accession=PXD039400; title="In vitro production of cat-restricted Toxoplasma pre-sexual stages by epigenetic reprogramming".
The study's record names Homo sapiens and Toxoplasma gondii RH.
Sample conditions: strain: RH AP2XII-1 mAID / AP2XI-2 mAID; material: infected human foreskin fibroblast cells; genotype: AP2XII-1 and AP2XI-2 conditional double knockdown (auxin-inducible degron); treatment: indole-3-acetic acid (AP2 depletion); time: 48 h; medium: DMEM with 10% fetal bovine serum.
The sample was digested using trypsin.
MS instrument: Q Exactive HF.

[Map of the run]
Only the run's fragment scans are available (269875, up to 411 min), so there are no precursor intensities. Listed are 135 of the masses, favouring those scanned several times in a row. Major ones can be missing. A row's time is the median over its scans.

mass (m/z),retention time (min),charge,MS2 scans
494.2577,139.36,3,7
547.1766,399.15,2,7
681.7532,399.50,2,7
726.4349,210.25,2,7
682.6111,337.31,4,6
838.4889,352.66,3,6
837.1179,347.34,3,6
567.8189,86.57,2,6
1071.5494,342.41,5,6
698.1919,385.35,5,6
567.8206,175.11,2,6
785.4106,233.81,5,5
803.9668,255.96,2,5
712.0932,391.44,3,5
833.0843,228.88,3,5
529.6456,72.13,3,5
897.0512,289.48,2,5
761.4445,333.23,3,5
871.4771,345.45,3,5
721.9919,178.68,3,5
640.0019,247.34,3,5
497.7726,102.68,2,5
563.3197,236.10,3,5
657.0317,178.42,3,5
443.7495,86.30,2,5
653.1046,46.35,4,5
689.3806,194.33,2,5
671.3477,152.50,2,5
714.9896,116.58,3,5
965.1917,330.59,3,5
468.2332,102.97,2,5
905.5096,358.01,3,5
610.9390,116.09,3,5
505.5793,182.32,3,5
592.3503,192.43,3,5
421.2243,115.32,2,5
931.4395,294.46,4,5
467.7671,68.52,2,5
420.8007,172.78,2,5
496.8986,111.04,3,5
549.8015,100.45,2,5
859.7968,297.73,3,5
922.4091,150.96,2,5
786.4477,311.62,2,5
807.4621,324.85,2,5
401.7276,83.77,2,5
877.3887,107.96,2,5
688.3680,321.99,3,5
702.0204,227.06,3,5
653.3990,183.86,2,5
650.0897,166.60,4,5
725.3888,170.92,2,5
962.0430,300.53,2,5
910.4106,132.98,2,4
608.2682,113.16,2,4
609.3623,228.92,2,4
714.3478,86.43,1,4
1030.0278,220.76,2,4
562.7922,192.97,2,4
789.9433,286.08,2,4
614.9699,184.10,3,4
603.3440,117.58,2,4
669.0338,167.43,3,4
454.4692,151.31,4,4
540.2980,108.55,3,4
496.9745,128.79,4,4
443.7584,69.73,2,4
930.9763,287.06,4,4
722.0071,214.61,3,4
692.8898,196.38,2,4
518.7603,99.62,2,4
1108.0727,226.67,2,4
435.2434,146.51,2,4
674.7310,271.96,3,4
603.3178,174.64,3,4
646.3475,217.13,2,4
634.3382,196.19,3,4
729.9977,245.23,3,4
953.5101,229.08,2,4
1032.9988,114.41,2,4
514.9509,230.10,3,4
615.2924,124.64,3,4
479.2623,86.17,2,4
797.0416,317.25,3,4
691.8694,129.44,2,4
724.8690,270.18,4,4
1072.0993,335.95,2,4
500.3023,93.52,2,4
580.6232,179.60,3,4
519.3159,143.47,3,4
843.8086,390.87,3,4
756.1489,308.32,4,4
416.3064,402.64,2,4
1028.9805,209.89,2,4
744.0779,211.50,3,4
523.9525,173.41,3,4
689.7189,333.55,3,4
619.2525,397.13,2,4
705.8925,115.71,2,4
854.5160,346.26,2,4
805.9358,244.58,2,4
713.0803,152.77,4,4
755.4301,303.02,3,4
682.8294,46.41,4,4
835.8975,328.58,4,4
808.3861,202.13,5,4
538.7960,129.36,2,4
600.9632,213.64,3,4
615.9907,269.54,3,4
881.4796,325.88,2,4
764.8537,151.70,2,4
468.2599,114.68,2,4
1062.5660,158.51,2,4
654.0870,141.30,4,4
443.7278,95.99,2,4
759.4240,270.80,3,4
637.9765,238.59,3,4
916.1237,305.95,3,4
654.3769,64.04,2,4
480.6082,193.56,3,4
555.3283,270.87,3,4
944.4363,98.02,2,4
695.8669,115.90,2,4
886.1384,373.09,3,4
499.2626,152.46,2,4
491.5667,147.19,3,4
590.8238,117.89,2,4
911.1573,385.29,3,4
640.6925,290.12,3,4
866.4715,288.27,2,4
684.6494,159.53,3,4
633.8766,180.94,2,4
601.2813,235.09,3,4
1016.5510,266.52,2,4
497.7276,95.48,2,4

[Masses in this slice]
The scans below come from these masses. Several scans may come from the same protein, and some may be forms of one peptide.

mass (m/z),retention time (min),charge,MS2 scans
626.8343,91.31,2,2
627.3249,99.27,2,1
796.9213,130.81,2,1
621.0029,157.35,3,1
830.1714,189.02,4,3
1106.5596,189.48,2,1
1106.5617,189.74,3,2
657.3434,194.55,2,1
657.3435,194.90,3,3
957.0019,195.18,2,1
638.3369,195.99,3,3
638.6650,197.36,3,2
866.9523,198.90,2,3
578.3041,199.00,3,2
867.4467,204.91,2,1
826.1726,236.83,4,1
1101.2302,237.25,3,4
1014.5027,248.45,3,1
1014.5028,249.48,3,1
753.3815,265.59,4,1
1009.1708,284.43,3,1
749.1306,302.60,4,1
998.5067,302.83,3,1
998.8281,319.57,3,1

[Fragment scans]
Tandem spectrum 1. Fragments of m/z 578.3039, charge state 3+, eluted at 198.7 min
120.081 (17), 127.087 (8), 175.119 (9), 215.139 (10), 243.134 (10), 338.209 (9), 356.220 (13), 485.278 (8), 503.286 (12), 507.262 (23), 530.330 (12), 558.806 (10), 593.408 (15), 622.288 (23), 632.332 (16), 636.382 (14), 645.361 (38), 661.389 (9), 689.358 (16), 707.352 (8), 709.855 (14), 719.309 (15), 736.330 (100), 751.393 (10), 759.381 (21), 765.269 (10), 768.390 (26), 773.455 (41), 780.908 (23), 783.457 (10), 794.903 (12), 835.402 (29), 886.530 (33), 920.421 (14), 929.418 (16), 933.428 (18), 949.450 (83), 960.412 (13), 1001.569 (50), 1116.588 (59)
Top hit: ELLFPAINVNDC(+57.02)VTK
Probability correct: 99%
Source protein: Adenosylhomocysteinase (TGRH88_044740, A0A7J6K055, Toxoplasma gondii)
Fragment ions:
736.330	y(6)
949.450	y(8)
835.402	y(7)
622.288	y(5)
507.262	y(4)
120.081	imm F
689.358	y(12)++
719.309	y(6)-NH3
356.220	b(3)
503.286	b(4)
243.134	b(2)
215.139	a(2)
338.209	b(3)-H2O
485.278	b(4)-H2O

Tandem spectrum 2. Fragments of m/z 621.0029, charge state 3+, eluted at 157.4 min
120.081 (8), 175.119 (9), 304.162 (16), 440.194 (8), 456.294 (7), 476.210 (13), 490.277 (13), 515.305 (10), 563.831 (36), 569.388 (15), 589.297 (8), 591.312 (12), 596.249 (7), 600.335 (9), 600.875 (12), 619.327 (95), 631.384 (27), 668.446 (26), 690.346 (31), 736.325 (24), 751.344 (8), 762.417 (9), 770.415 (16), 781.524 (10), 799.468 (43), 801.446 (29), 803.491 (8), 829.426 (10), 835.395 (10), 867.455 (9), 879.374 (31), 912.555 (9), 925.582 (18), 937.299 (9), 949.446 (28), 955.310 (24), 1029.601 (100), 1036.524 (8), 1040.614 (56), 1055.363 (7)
Compared with scan 1, the neutral mass is about 128.10 Da heavier. Recurring here: scan 1's y(6), y(7) and y(8). Shifted by that mass: scan 1's b(4) to 631.384 (b(5) here).
Top hit: KELLFPAINVNDC(+57.02)VTK
Probability correct: 90%
Source protein: Adenosylhomocysteinase (TGRH88_044740, A0A7J6K055, Toxoplasma gondii)
Fragment ions:
799.468	b(7)
949.446	y(8)
631.384	b(5)
736.325	y(6)
835.395	y(7)
912.555	b(8)
120.081	imm F

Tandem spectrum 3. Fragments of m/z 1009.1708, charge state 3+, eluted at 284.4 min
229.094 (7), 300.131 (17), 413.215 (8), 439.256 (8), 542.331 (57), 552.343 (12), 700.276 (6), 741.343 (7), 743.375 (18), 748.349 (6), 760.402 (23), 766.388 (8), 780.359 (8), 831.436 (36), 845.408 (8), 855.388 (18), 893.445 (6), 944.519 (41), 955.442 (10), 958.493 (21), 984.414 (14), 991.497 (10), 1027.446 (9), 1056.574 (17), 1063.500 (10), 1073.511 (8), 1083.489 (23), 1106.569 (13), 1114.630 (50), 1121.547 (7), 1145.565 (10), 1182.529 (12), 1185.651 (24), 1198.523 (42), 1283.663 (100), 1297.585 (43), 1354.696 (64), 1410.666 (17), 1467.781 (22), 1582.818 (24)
Top hit: NNAIVGNIGHFDNEVDMAGLLAW(+31.99)PGIQK
Probability correct: 40%
Source protein: Adenosylhomocysteinase (TGRH88_044740, A0A7J6K055, Toxoplasma gondii), if the peptide is right
Fragment ions:
1354.696	y(25)-H2O++
542.331	y(5)
1114.630	y(10)
944.519	y(8)
831.436	y(7)
1185.651	y(11)
760.402	y(6)
743.375	y(6)-NH3
855.388	b(16)++
300.131	b(3)
413.215	b(4)
229.094	b(2)
748.349	b(14)++

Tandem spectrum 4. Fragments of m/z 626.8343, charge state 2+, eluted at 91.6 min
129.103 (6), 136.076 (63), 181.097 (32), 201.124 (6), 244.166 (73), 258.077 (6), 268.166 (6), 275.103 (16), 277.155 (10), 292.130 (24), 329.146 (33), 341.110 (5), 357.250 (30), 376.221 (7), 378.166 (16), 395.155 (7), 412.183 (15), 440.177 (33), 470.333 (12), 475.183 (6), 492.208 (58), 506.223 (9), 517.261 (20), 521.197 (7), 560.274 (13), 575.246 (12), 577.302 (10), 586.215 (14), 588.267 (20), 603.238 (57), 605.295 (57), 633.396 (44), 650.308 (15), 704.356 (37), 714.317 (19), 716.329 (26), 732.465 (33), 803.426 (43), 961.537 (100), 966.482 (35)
Top hit: YQNDVYLLPK
Probability correct: 99%
Source protein: Adenosylhomocysteinase (TGRH88_044740, A0A7J6K055, Toxoplasma gondii)
Fragment ions:
961.537	y(8)
244.166	y(2)
136.076	imm Y
492.208	int NDVY
603.238	b(5)-NH3
633.396	y(5)
732.465	y(6)
329.146	int NDV
357.250	y(3)
292.130	b(2)
275.103	b(2)-NH3
378.166	int DVY
470.333	y(4)
277.155	int YL
521.197	b(4)
376.221	int VYL
129.103	y(1)-H2O

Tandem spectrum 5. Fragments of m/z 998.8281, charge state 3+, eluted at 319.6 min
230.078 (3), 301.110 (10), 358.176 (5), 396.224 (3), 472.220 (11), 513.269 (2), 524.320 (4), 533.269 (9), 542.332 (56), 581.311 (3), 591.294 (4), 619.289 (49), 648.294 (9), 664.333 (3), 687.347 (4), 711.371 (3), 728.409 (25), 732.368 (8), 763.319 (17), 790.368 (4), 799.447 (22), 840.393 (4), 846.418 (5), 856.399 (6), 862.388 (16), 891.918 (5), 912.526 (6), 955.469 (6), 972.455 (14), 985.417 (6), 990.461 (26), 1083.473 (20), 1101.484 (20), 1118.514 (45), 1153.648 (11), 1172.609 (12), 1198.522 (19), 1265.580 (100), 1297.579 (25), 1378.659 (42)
Top hit: NN(+0.98)AIVGNIGHFDNEVDMAGLLAWPGIQK
Probability correct: 70%
Alternative assignments: N(+0.98)NAIVGNIGHFDNEVDMAGLLAWPGIQK, probability 20%
The doubt is over which residue is modified.
Source protein: Adenosylhomocysteinase (TGRH88_044740, A0A7J6K055, Toxoplasma gondii)
Fragment ions (first sequence):
542.332	y(5)
728.409	y(6)
799.447	y(7)
301.110	b(3)
912.526	y(8)
230.078	b(2)
711.371	y(6)-NH3
396.224	int PGIQ
513.269	b(5)

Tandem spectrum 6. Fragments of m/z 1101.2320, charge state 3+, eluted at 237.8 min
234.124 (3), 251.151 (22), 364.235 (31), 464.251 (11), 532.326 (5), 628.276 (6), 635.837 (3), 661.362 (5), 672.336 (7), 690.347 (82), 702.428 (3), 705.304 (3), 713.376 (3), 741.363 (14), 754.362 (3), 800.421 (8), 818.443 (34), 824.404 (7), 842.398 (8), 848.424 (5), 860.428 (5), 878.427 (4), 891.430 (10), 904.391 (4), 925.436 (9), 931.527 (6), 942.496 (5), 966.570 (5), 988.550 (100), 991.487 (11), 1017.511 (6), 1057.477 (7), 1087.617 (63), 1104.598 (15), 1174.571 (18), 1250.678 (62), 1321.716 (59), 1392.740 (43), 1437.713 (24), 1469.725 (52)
Top hit: LHLPALGC(+57.02)ELTTMSQEQAAYVGIKPEGPYK
Probability correct: 99%
Source protein: Adenosylhomocysteinase (TGRH88_044740, A0A7J6K055, Toxoplasma gondii)
Fragment ions:
988.550	y(9)
690.347	y(6)
1087.617	y(10)
1250.678	y(11)
1321.716	y(12)
1469.725	y(27)++
818.443	y(7)
364.235	b(3)
1437.713	b(13)
251.151	b(2)
1104.598	b(10)
464.251	y(4)
891.430	b(16)++
672.336	y(6)-H2O
628.276	int PALGC(+57.02)E
931.527	y(8)
661.362	y(12)++
532.326	b(5)
702.428	b(7)

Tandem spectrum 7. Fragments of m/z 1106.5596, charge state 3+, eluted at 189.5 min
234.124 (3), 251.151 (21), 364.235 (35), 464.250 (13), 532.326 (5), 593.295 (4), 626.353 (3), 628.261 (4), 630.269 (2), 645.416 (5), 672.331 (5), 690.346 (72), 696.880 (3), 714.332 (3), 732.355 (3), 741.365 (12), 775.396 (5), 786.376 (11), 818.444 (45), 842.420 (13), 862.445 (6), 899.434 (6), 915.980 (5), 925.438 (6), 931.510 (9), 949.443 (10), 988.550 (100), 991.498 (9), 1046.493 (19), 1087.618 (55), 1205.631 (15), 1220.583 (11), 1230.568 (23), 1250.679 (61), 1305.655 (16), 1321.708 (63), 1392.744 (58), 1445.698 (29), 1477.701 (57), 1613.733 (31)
Relative to scan 6, this peptide measures about 15.98 Da heavier. Shared peaks include scan 6's y(4), y(6), y(7), y(8), y(9), y(10), y(11) and y(12). Moved by the same mass, divided by the ion's charge: scan 6's b(16)++ to 899.434, y(27)++ to 1477.701.
Top hit: LHLPALGC(+57.02)ELTTM(+15.99)SQEQAAYVGIKPEGPYK
Probability correct: 99%
Source protein: Adenosylhomocysteinase (TGRH88_044740, A0A7J6K055, Toxoplasma gondii)
Fragment ions:
988.550	y(9)
690.346	y(6)
1321.708	y(12)
1250.679	y(11)
1392.744	y(13)
1477.701	y(27)++
1087.618	y(10)
818.444	y(7)
364.235	b(3)
251.151	b(2)
1305.655	b(24)-H2O++
1205.631	b(11)
464.250	y(4)
931.510	y(8)
991.498	b(9)
899.434	b(16)++
645.416	b(6)
672.331	y(6)-H2O
532.326	b(5)
593.295	y(5)
696.880	y(13)++

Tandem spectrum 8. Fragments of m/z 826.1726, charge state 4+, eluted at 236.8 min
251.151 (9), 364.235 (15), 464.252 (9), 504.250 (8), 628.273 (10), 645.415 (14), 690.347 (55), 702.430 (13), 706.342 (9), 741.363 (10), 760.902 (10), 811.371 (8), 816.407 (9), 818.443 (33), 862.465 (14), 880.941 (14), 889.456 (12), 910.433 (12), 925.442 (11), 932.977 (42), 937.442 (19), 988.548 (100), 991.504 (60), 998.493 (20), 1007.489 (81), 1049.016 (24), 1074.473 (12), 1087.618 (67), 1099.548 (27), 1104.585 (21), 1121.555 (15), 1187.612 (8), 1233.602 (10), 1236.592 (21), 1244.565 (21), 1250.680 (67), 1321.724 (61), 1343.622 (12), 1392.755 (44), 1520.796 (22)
Same neutral mass as scan 6, at another charge. The peaks in common include that scan's b(10), y(4), y(6), y(7), y(9), y(10), y(11) and y(12).
Top hit: LHLPALGC(+57.02)ELTTMSQEQAAYVGIKPEGPYK
Probability correct: 99%
Source protein: Adenosylhomocysteinase (TGRH88_044740, A0A7J6K055, Toxoplasma gondii)
Fragment ions:
988.548	y(9)
1087.618	y(10)
1250.680	y(11)
1321.724	y(12)
991.504	b(9)
690.347	y(6)
1392.755	y(13)
932.977	y(17)++
818.443	y(7)
1099.548	y(20)++
1049.016	y(19)++
1104.585	b(10)
998.493	y(18)++
364.235	b(3)
862.465	b(8)
645.415	b(6)
880.941	y(16)-NH3++
702.430	b(7)
889.456	y(16)++
1233.602	b(23)-H2O++
628.273	int PALGC(+57.02)E
760.902	y(14)++
251.151	b(2)
464.252	y(4)

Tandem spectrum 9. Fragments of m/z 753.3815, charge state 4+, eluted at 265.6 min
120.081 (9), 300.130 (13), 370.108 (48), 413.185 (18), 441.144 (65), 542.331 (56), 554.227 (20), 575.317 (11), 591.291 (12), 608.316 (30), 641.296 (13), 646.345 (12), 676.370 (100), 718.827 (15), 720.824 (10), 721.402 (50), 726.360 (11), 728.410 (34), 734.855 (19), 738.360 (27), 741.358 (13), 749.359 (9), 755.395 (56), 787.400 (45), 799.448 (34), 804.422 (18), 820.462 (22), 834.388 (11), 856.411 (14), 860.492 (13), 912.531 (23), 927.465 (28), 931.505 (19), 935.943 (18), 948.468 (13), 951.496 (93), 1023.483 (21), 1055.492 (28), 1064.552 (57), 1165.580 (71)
Top hit: NNAIVGNIGHFDNEVDM(+15.99)AGLLAWPGIQK selected as M+1
Probability correct: 55%
Source protein: Adenosylhomocysteinase (TGRH88_044740, A0A7J6K055, Toxoplasma gondii), if the peptide is right
Fragment ions:
542.331	y(5)
799.448	y(7)
728.410	y(6)
912.531	y(8)
300.130	b(3)
120.081	imm F

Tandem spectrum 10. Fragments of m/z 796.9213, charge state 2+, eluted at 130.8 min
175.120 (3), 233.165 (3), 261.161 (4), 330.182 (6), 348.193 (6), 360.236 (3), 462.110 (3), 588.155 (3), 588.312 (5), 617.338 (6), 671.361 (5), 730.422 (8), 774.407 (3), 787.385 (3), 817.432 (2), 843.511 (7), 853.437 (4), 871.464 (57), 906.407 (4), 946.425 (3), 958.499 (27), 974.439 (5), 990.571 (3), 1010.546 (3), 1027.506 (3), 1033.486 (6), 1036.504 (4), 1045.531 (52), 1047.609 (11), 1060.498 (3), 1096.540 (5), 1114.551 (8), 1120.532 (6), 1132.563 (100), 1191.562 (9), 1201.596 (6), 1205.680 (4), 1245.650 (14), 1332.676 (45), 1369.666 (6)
Top hit: LFSISSSPSVALNDR
Probability correct: 99%
Source protein: CDP-alcohol phosphatidyltransferase (BN1205_055280, B9QIK8, Toxoplasma gondii)
Fragment ions:
1132.563	y(11)
871.464	y(8)
1045.531	y(10)
1332.676	y(13)
958.499	y(9)
1245.650	y(12)
1114.551	y(11)-H2O
330.182	b(3)-H2O
348.193	b(3)
588.312	y(5)
261.161	b(2)
233.165	a(2)
774.407	y(7)
175.120	y(1)

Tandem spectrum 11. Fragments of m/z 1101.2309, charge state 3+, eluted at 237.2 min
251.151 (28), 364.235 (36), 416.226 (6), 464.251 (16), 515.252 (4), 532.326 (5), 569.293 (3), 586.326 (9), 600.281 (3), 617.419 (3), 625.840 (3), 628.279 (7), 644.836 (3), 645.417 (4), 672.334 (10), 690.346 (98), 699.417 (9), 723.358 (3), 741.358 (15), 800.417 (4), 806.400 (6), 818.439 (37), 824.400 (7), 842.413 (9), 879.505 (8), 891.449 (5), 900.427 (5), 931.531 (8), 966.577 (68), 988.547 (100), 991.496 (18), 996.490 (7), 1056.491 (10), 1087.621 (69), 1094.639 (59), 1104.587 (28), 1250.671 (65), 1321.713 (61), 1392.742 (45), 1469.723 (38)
The same precursor as scan 6. The peaks in common include scan 6's y(6), y(7), y(8), y(9), y(10), y(11), y(12) and y(27)++.
Top hit: LHLPALGC(+57.02)ELTTMSQEQAAYVGIKPEGPYK
Probability correct: 99%
Source protein: Adenosylhomocysteinase (TGRH88_044740, A0A7J6K055, Toxoplasma gondii)
Fragment ions:
988.547	y(9)
690.346	y(6)
1087.621	y(10)
1250.671	y(11)
1321.713	y(12)
1392.742	y(13)
1469.723	y(27)++
818.439	y(7)
364.235	b(3)
1104.587	b(10)
251.151	b(2)
991.496	b(9)
464.251	y(4)
672.334	y(6)-H2O
931.531	y(8)
628.279	int PALGC(+57.02)E
532.326	b(5)
800.417	y(7)-H2O
645.417	b(6)
625.840	y(11)++
644.836	b(12)-H2O++

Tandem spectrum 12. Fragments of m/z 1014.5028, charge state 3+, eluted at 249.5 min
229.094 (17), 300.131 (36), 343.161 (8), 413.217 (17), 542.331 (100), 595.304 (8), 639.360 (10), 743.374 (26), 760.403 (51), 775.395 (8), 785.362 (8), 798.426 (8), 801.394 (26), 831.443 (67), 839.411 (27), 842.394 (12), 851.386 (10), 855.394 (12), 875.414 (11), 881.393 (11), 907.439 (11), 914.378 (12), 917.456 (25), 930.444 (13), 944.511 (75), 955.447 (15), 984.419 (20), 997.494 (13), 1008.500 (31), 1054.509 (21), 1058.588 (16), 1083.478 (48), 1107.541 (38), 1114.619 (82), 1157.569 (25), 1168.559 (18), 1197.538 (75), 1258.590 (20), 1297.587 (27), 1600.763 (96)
Top hit: NNAIVGNIGHFDNEVDM(+15.99)AGLLAW(+31.99)PGIQK
Probability correct: 40%
Source protein: Adenosylhomocysteinase (TGRH88_044740, A0A7J6K055, Toxoplasma gondii), if the peptide is right
Fragment ions:
542.331	y(5)
1114.619	y(10)
944.511	y(8)
831.443	y(7)
760.403	y(6)
300.131	b(3)
1008.500	precursor-H2O+++
743.374	y(6)-NH3
984.419	b(19)-NH3++
229.094	b(2)
413.217	b(4)
955.447	b(18)-H2O++
855.394	b(16)++
343.161	int NEV

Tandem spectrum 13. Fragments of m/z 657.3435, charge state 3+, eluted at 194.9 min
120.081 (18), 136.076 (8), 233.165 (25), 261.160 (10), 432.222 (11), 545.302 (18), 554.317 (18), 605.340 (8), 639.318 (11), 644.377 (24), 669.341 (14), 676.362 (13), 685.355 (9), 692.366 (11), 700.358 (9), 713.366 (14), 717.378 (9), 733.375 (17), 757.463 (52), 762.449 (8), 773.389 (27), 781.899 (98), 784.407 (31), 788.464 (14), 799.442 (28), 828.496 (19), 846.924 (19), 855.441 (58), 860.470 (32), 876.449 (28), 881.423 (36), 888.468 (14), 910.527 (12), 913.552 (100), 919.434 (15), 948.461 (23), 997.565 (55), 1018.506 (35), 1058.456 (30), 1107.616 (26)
Top hit: FIFPEDNH(+57.02)GVIVLAEGR
Probability correct: 75%
Source protein: Adenosylhomocysteinase (TGRH88_044740, A0A7J6K055, Toxoplasma gondii), if the peptide is right
Fragment ions:
913.552	y(9)
781.899	y(14)++
855.441	y(15)++
757.463	y(7)
773.389	y(14)-NH3++
1107.616	y(10)
233.165	a(2)
644.377	y(6)
846.924	y(15)-NH3++
120.081	imm F
554.317	y(10)++
545.302	y(5)
733.375	y(13)++
713.366	b(12)++
432.222	y(4)
261.160	b(2)

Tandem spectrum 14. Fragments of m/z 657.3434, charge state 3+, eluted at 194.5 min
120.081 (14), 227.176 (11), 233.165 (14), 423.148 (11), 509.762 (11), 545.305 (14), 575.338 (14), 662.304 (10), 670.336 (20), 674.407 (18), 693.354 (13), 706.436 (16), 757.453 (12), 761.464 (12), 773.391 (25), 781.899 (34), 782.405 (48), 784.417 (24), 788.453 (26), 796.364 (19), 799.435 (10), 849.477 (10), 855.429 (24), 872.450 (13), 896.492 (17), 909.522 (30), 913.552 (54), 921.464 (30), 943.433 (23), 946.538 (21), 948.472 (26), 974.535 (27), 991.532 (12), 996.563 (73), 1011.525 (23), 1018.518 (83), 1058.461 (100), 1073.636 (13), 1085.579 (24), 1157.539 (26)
Top hit: FIFPEDNH(+57.02)GVIVLAEGR
Probability correct: 35%
Source protein: Adenosylhomocysteinase (TGRH88_044740, A0A7J6K055, Toxoplasma gondii), if the peptide is right
Fragment ions:
913.552	y(9)
782.405	y(14)++ 13C
781.899	y(14)++
773.391	y(14)-NH3++
855.429	y(15)++
120.081	imm F
233.165	a(2)
545.305	y(5)
757.453	y(7)

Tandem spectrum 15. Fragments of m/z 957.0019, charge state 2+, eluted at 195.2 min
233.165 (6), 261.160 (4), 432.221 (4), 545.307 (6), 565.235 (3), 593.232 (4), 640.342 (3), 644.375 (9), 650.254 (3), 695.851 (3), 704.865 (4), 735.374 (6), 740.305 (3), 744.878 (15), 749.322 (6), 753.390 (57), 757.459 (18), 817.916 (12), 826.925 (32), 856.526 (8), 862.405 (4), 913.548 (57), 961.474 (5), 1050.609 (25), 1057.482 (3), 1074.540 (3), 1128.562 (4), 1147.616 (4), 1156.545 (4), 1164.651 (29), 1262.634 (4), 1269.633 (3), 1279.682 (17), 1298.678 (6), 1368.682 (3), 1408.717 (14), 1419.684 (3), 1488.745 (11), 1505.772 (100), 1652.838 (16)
Top hit: FIFPEDNHGVIVLAEGR
Probability correct: 99%
Source protein: Adenosylhomocysteinase (TGRH88_044740, A0A7J6K055, Toxoplasma gondii)
Fragment ions:
1505.772	y(14)
913.548	y(9)
753.390	y(14)++
826.925	y(15)++
1164.651	y(11)
1050.609	y(10)
757.459	y(7)
1279.682	y(12)
1652.838	y(15)
744.878	y(14)-NH3++
1408.717	y(13)
817.916	y(15)-H2O++
1488.745	y(14)-NH3
644.375	y(6)
856.526	y(8)
545.307	y(5)
233.165	a(2)
1147.616	y(11)-NH3
1156.545	b(10)
261.160	b(2)
593.232	int PEDNH
432.221	y(4)
704.865	y(13)++
640.342	y(12)++
1057.482	b(9)
650.254	int PEDNHG
1269.633	b(11)

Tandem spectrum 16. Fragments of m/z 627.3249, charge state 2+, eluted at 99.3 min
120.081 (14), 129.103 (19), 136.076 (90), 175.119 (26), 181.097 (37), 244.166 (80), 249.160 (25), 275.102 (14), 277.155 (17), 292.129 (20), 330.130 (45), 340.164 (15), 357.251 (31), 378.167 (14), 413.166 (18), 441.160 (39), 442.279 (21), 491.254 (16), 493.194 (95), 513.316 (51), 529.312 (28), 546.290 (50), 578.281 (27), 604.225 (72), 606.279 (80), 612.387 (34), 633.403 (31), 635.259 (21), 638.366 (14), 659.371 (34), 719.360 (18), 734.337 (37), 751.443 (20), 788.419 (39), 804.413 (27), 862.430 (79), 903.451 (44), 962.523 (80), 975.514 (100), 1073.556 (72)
Compared with scan 4, this peptide measures about 0.98 Da heavier. Shared peaks include that scan's b(2), y(2), y(3) and y(5). Shifted by that mass: that scan's y(8) to 962.523.
Top hit: YQN(+0.98)DVYLLPK
Probability correct: 75%
Source protein: Adenosylhomocysteinase (TGRH88_044740, A0A7J6K055, Toxoplasma gondii), if the peptide is right
Fragment ions:
493.194	int N(+0.98)DVY
136.076	imm Y
962.523	y(8)
244.166	y(2)
604.225	b(5)-NH3
1073.556	y(9)-NH3
330.130	int N(+0.98)DV
633.403	y(5)
357.251	y(3)
292.129	b(2)
129.103	y(1)-H2O
491.254	int DVYL
275.102	b(2)-NH3
378.167	int DVY

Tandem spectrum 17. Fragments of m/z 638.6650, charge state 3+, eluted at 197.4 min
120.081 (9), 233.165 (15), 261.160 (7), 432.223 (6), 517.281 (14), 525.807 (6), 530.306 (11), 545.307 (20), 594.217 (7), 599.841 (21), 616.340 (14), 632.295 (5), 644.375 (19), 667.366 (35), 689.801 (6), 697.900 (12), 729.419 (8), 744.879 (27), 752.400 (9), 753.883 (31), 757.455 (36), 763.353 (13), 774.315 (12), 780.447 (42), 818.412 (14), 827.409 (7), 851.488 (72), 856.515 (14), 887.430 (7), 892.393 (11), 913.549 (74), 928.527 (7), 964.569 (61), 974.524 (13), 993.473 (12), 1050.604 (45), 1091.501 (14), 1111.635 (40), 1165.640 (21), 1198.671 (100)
Against scan 15, the neutral mass is about 0.98 Da heavier. The peaks in common include that scan's b(2), y(4), y(5), y(6), y(7), y(8), y(9) and y(10). Moved by the same mass, divided by the ion's charge: scan 15's y(11) to 1165.640, y(14)++ to 753.883, y(15)++ to 827.409.
Top hit: FIFPEDN(+0.98)HGVIVLAEGR
Probability correct: 95%
Source protein: Adenosylhomocysteinase (TGRH88_044740, A0A7J6K055, Toxoplasma gondii)
Fragment ions:
913.549	y(9)
1050.604	y(10)
757.455	y(7)
753.883	y(14)++
744.879	y(14)-H2O++
1165.640	y(11)
545.307	y(5)
644.375	y(6)
233.165	a(2)
856.515	y(8)
818.412	y(15)-H2O++
120.081	imm F
261.160	b(2)
594.217	int PEDN(+0.98)H
827.409	y(15)++
432.223	y(4)
525.807	y(10)++

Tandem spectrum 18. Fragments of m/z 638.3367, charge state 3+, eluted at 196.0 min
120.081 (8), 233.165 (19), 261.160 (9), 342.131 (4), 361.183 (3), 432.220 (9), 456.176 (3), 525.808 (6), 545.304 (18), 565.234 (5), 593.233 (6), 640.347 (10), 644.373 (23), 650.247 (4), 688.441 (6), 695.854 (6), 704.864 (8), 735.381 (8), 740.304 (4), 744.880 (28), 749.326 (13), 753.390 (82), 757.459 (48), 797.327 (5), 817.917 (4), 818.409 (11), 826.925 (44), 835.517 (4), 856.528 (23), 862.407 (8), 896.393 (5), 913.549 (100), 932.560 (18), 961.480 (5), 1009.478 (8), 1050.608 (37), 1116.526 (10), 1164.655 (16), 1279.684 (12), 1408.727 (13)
The same neutral mass as scan 15, at another charge. The peaks in common include scan 15's y(10), y(11), y(12), y(12)++, y(13), y(13)++, y(14)++ and y(15)++.
Top hit: FIFPEDNHGVIVLAEGR
Probability correct: 99%
Source protein: Adenosylhomocysteinase (TGRH88_044740, A0A7J6K055, Toxoplasma gondii)
Fragment ions:
913.549	y(9)
753.390	y(14)++
757.459	y(7)
826.925	y(15)++
1050.608	y(10)
744.880	y(14)-NH3++
856.528	y(8)
644.373	y(6)
233.165	a(2)
545.304	y(5)
1164.655	y(11)
1408.727	y(13)
1279.684	y(12)
818.409	y(15)-NH3++
640.347	y(12)++
432.220	y(4)
261.160	b(2)
704.864	y(13)++
120.081	imm F
593.233	int PEDNH
525.808	y(10)++
695.854	y(13)-H2O++
817.917	y(15)-H2O++
342.131	int PED
456.176	int PEDN
361.183	y(3)

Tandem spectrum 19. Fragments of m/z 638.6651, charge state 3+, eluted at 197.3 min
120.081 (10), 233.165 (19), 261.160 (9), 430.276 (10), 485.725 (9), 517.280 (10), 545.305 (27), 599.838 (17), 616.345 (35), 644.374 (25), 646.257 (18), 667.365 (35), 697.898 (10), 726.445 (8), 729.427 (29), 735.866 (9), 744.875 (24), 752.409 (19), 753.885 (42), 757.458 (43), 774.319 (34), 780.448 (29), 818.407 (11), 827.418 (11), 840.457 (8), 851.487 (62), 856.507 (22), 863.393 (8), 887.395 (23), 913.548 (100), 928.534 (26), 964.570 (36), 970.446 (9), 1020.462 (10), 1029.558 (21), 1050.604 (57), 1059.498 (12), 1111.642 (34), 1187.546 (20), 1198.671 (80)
The same precursor as scan 17 and at about the same time. Shared peaks include scan 17's b(2), y(5), y(6), y(7), y(9), y(10), y(14)++ and y(15)++.
Top hit: FIFPEDN(+0.98)HGVIVLAEGR
Probability correct: 80%
Source protein: Adenosylhomocysteinase (TGRH88_044740, A0A7J6K055, Toxoplasma gondii), if the peptide is right
Fragment ions:
913.548	y(9)
1050.604	y(10)
757.458	y(7)
753.885	y(14)++
545.305	y(5)
644.374	y(6)
744.875	y(14)-H2O++
233.165	a(2)
827.418	y(15)++
818.407	y(15)-H2O++
120.081	imm F
261.160	b(2)

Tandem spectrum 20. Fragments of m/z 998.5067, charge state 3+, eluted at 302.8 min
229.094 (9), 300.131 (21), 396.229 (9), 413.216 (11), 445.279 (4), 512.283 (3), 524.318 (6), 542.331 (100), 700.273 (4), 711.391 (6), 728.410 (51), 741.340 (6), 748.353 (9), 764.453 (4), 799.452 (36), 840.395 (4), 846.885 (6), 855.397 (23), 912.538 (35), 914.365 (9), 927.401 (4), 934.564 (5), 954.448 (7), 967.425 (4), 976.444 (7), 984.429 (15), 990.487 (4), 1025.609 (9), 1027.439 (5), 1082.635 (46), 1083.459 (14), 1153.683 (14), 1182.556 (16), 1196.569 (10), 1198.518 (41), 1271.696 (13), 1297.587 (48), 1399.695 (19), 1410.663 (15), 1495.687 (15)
Top hit: NNAIVGNIGHFDNEVDMAGLLAWPGIQK
Probability correct: 99%
Source protein: Adenosylhomocysteinase (TGRH88_044740, A0A7J6K055, Toxoplasma gondii)
Fragment ions:
542.331	y(5)
728.410	y(6)
1082.635	y(10)
799.452	y(7)
912.538	y(8)
855.397	b(16)++
300.131	b(3)
1495.687	b(14)
1153.683	y(11)
413.216	b(4)
1025.609	y(9)
229.094	b(2)
748.353	b(14)++
976.444	b(19)-NH3++
711.391	y(6)-NH3
846.885	b(16)-NH3++
445.279	y(4)
512.283	b(5)

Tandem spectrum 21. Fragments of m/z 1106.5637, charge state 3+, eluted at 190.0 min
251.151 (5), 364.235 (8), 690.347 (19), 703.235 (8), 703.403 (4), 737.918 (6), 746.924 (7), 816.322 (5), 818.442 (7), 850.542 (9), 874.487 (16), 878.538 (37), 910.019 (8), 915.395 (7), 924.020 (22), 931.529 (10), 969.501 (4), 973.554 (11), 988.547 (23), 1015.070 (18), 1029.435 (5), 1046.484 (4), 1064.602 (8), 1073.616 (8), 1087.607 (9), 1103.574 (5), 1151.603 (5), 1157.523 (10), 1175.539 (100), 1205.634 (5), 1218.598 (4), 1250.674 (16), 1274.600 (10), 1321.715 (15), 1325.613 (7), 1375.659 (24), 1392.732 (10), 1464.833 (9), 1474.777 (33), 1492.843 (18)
Same precursor as scan 7. Recurring here: that scan's b(11), y(6), y(7), y(8), y(9), y(10), y(11) and y(12).
Top hit: LHLPALGC(+57.02)ELTTM(+15.99)SQEQAAYVGIKPEGPYK
Probability correct: 90%
Source protein: Adenosylhomocysteinase (TGRH88_044740, A0A7J6K055, Toxoplasma gondii)
Fragment ions:
988.547	y(9)
690.347	y(6)
1250.674	y(11)
1321.715	y(12)
931.529	y(8)
1087.607	y(10)
364.235	b(3)
818.442	y(7)
1205.634	b(11)
251.151	b(2)

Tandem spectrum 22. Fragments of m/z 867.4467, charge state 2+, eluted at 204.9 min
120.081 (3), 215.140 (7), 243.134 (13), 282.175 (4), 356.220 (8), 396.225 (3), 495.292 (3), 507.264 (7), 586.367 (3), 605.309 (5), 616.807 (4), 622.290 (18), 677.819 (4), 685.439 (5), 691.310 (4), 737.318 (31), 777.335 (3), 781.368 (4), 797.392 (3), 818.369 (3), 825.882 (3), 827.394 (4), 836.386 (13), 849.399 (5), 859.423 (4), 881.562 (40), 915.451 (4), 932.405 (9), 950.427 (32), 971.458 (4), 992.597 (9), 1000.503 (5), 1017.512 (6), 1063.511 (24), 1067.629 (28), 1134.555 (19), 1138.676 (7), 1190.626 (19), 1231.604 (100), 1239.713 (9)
Against scan 1, the neutral mass is about 0.99 Da heavier. The peaks in common include scan 1's b(2), b(3), y(4) and y(5). Shifted by that mass: that scan's y(6) to 737.318, y(7) to 836.386, y(8) to 950.427.
Top hit: ELLFPAINVN(+0.98)DC(+57.02)VTK
Probability correct: 99%
Source protein: Adenosylhomocysteinase (TGRH88_044740, A0A7J6K055, Toxoplasma gondii)
Fragment ions:
1231.604	y(11)
950.427	y(8)
737.318	y(6)
1063.511	y(9)
1134.555	y(10)
622.290	y(5)
836.386	y(7)
243.134	b(2)
356.220	b(3)
507.264	y(4)
215.140	a(2)
818.369	y(7)-H2O
396.225	int PAIN
495.292	int PAINV
120.081	imm F

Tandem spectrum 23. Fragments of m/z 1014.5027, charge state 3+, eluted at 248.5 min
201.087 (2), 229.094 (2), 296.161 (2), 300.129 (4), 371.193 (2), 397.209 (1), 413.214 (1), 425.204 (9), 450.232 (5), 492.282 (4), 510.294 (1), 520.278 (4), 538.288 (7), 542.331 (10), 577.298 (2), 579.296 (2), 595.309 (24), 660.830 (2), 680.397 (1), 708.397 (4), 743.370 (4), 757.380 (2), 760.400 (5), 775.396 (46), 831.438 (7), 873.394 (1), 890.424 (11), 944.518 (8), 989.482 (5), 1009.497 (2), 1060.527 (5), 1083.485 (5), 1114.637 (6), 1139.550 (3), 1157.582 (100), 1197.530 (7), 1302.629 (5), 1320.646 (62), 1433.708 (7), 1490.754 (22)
Top hit: NNAIVGNIGHFDNEVDM(+15.99)AGLLAW(+31.99)PGIQK
Probability correct: 40%
Source protein: Adenosylhomocysteinase (TGRH88_044740, A0A7J6K055, Toxoplasma gondii), if the peptide is right
Fragment ions:
542.331	y(5)
944.518	y(8)
831.438	y(7)
1114.637	y(10)
760.400	y(6)
300.129	b(3)
743.370	y(6)-NH3
229.094	b(2)
413.214	b(4)

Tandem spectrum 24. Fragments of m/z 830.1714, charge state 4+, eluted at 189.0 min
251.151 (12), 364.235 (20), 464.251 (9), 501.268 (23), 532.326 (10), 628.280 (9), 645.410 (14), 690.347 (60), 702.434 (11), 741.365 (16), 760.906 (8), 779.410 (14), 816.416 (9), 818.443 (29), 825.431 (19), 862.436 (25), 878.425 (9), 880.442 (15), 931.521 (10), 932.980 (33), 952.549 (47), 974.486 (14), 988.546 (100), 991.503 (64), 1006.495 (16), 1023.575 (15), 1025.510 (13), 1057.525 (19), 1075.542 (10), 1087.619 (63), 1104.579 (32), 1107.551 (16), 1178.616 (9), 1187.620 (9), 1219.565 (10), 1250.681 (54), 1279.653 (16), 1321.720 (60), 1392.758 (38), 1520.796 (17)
Same neutral mass as scan 7, at another charge and at about the same time. Shared peaks include that scan's y(6), y(7), y(8), y(9), y(10), y(11), y(12) and y(13).
Top hit: LHLPALGC(+57.02)ELTTM(+15.99)SQEQAAYVGIKPEGPYK
Probability correct: 99%
Source protein: Adenosylhomocysteinase (TGRH88_044740, A0A7J6K055, Toxoplasma gondii)
Fragment ions:
988.546	y(9)
991.503	b(9)
1087.619	y(10)
690.347	y(6)
1321.720	y(12)
1250.681	y(11)
1392.758	y(13)
932.980	y(17)++
1104.579	b(10)
818.443	y(7)
364.235	b(3)
825.431	y(15)++
1006.495	y(18)++
1107.551	y(20)++
645.410	b(6)
251.151	b(2)
702.434	b(7)
931.521	y(8)
532.326	b(5)
1075.542	y(20)-CH4SO++
1187.620	b(11)-H2O
628.280	int PALGC(+57.02)E
464.251	y(4)
760.906	y(14)++

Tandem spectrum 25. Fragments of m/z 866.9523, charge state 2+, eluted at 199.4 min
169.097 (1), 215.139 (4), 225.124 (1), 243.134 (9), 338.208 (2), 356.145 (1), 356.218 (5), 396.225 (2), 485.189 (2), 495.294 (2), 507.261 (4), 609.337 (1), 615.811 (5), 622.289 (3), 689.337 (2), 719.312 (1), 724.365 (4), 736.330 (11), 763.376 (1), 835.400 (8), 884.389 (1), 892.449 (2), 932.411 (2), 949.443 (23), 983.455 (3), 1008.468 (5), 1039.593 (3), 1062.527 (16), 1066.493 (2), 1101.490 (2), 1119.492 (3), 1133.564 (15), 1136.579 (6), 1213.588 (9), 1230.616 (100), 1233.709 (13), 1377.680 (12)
The same neutral mass as scan 1, in a different charge state. The peaks in common include that scan's b(2), b(3), y(4), y(5), y(6), y(7) and y(8).
Top hit: ELLFPAINVNDC(+57.02)VTK
Probability correct: 99%
Source protein: Adenosylhomocysteinase (TGRH88_044740, A0A7J6K055, Toxoplasma gondii)
Fragment ions:
1230.616	y(11)
949.443	y(8)
1062.527	y(9)
1133.564	y(10)
1377.680	y(12)
736.330	y(6)
1213.588	y(11)-NH3
243.134	b(2)
835.400	y(7)
356.218	b(3)
615.811	y(11)++
507.261	y(4)
215.139	a(2)
622.289	y(5)
932.411	y(8)-NH3
396.225	int PAIN
338.208	b(3)-H2O
495.294	int PAINV
609.337	int PAINVN
225.124	b(2)-H2O
169.097	int PA

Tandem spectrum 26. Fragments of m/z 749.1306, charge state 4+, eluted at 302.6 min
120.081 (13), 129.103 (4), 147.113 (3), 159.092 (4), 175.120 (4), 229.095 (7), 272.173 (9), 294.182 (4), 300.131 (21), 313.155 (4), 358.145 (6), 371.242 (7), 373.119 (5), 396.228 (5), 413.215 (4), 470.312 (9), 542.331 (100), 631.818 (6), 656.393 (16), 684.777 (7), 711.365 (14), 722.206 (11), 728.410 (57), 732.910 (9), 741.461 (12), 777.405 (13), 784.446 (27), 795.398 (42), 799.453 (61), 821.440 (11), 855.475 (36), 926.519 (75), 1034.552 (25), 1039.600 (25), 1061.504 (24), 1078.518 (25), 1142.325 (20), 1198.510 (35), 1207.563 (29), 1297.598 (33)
The same neutral mass as scan 20, in a different charge state and at about the same time. The peaks in common include that scan's b(2), b(3), b(4), y(5), y(6) and y(7).
Top hit: NNAIVGNIGHFDNEVDMAGLLAWPGIQK
Probability correct: 90%
Source protein: Adenosylhomocysteinase (TGRH88_044740, A0A7J6K055, Toxoplasma gondii)
Fragment ions:
542.331	y(5)
799.453	y(7)
728.410	y(6)
300.131	b(3)
120.081	imm F
229.095	b(2)
396.228	int PGIQ
413.215	b(4)
159.092	imm W
129.103	y(1)-H2O
147.113	y(1)

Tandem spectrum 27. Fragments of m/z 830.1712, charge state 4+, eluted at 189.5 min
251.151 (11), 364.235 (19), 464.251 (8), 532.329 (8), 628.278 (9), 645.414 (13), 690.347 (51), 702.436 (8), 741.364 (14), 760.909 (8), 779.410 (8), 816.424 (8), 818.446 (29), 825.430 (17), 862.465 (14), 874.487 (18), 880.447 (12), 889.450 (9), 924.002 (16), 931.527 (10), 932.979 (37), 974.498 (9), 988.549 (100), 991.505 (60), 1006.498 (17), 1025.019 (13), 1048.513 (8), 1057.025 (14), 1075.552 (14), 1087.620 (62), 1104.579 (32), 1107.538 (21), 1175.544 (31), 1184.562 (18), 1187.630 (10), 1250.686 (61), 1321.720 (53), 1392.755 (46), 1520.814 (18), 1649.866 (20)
The same precursor as scan 24. The peaks in common include that scan's y(11), y(12), y(13), y(14)++, y(15)++, y(17)++, y(18)++ and y(20)++.
Top hit: LHLPALGC(+57.02)ELTTM(+15.99)SQEQAAYVGIKPEGPYK
Probability correct: 99%
Source protein: Adenosylhomocysteinase (TGRH88_044740, A0A7J6K055, Toxoplasma gondii)
Fragment ions:
988.549	y(9)
1087.620	y(10)
1250.686	y(11)
991.505	b(9)
1321.720	y(12)
690.347	y(6)
1392.755	y(13)
932.979	y(17)++
1104.579	b(10)
818.446	y(7)
1107.538	y(20)++
1649.866	y(15)
364.235	b(3)
1520.814	y(14)
825.430	y(15)++
1006.498	y(18)++
1075.552	y(20)-CH4SO++
862.465	b(8)
1057.025	y(19)++
645.414	b(6)
1025.019	y(19)-CH4SO++
880.447	y(16)-H2O++
251.151	b(2)
931.527	y(8)
1187.630	b(11)-H2O
889.450	y(16)++
974.498	y(18)-CH4SO++
628.278	int PALGC(+57.02)E
816.424	y(15)-H2O++
464.251	y(4)
702.436	b(7)
760.909	y(14)++
532.329	b(5)
1048.513	y(19)-NH3++

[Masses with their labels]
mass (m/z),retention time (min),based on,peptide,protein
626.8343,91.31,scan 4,YQNDVYLLPK,Adenosylhomocysteinase (A0A7J6K055)
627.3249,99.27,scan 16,YQN(+0.98)DVYLLPK (uncertain),"Adenosylhomocysteinase (A0A7J6K055), if the peptide is right"
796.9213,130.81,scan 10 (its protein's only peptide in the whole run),LFSISSSPSVALNDR,CDP-alcohol phosphatidyltransferase (B9QIK8) (rests on one peptide)
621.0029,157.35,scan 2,KELLFPAINVNDC(+57.02)VTK,Adenosylhomocysteinase (A0A7J6K055)
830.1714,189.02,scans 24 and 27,LHLPALGC(+57.02)ELTTM(+15.99)SQEQAAYVGIKPEGPYK,Adenosylhomocysteinase (A0A7J6K055)
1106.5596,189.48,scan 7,LHLPALGC(+57.02)ELTTM(+15.99)SQEQAAYVGIKPEGPYK,Adenosylhomocysteinase (A0A7J6K055)
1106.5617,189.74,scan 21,LHLPALGC(+57.02)ELTTM(+15.99)SQEQAAYVGIKPEGPYK,Adenosylhomocysteinase (A0A7J6K055)
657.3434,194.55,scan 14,FIFPEDNH(+57.02)GVIVLAEGR (only a guess),"Adenosylhomocysteinase (A0A7J6K055), if the peptide is right"
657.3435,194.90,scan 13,FIFPEDNH(+57.02)GVIVLAEGR (uncertain),"Adenosylhomocysteinase (A0A7J6K055), if the peptide is right"
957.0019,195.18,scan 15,FIFPEDNHGVIVLAEGR,Adenosylhomocysteinase (A0A7J6K055)
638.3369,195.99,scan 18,FIFPEDNHGVIVLAEGR,Adenosylhomocysteinase (A0A7J6K055)
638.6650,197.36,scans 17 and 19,FIFPEDN(+0.98)HGVIVLAEGR,Adenosylhomocysteinase (A0A7J6K055)
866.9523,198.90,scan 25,ELLFPAINVNDC(+57.02)VTK,Adenosylhomocysteinase (A0A7J6K055)
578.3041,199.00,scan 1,ELLFPAINVNDC(+57.02)VTK,Adenosylhomocysteinase (A0A7J6K055)
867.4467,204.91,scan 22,ELLFPAINVN(+0.98)DC(+57.02)VTK,Adenosylhomocysteinase (A0A7J6K055)
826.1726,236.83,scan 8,LHLPALGC(+57.02)ELTTMSQEQAAYVGIKPEGPYK,Adenosylhomocysteinase (A0A7J6K055)
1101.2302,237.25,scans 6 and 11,LHLPALGC(+57.02)ELTTMSQEQAAYVGIKPEGPYK,Adenosylhomocysteinase (A0A7J6K055)
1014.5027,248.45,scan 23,NNAIVGNIGHFDNEVDM(+15.99)AGLLAW(+31.99)PGIQK (only a guess),"Adenosylhomocysteinase (A0A7J6K055), if the peptide is right"
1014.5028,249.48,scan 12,NNAIVGNIGHFDNEVDM(+15.99)AGLLAW(+31.99)PGIQK (only a guess),"Adenosylhomocysteinase (A0A7J6K055), if the peptide is right"
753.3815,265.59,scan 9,NNAIVGNIGHFDNEVDM(+15.99)AGLLAWPGIQK selected as M+1 (uncertain),"Adenosylhomocysteinase (A0A7J6K055), if the peptide is right"
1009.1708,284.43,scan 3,NNAIVGNIGHFDNEVDMAGLLAW(+31.99)PGIQK (only a guess),"Adenosylhomocysteinase (A0A7J6K055), if the peptide is right"
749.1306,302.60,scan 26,NNAIVGNIGHFDNEVDMAGLLAWPGIQK,Adenosylhomocysteinase (A0A7J6K055)
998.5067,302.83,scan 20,NNAIVGNIGHFDNEVDMAGLLAWPGIQK,Adenosylhomocysteinase (A0A7J6K055)
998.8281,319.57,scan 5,NN(+0.98)AIVGNIGHFDNEVDMAGLLAWPGIQK (site uncertain),Adenosylhomocysteinase (A0A7J6K055)

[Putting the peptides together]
- Scans 1, 2, 4, 5, 6, 7, 8, 11, 15, 17, 18, 20, 21, 22, 24, 25, 26 and 27: 6 peptides of Adenosylhomocysteinase (TGRH88_044740, A0A7J6K055, Toxoplasma gondii). These scans cover residues 323-338, 444-471, 481-497, 535-544 and 553-582 of its 588 residues. Scans 3, 9, 12, 13, 14, 16, 19 and 23 may belong here too.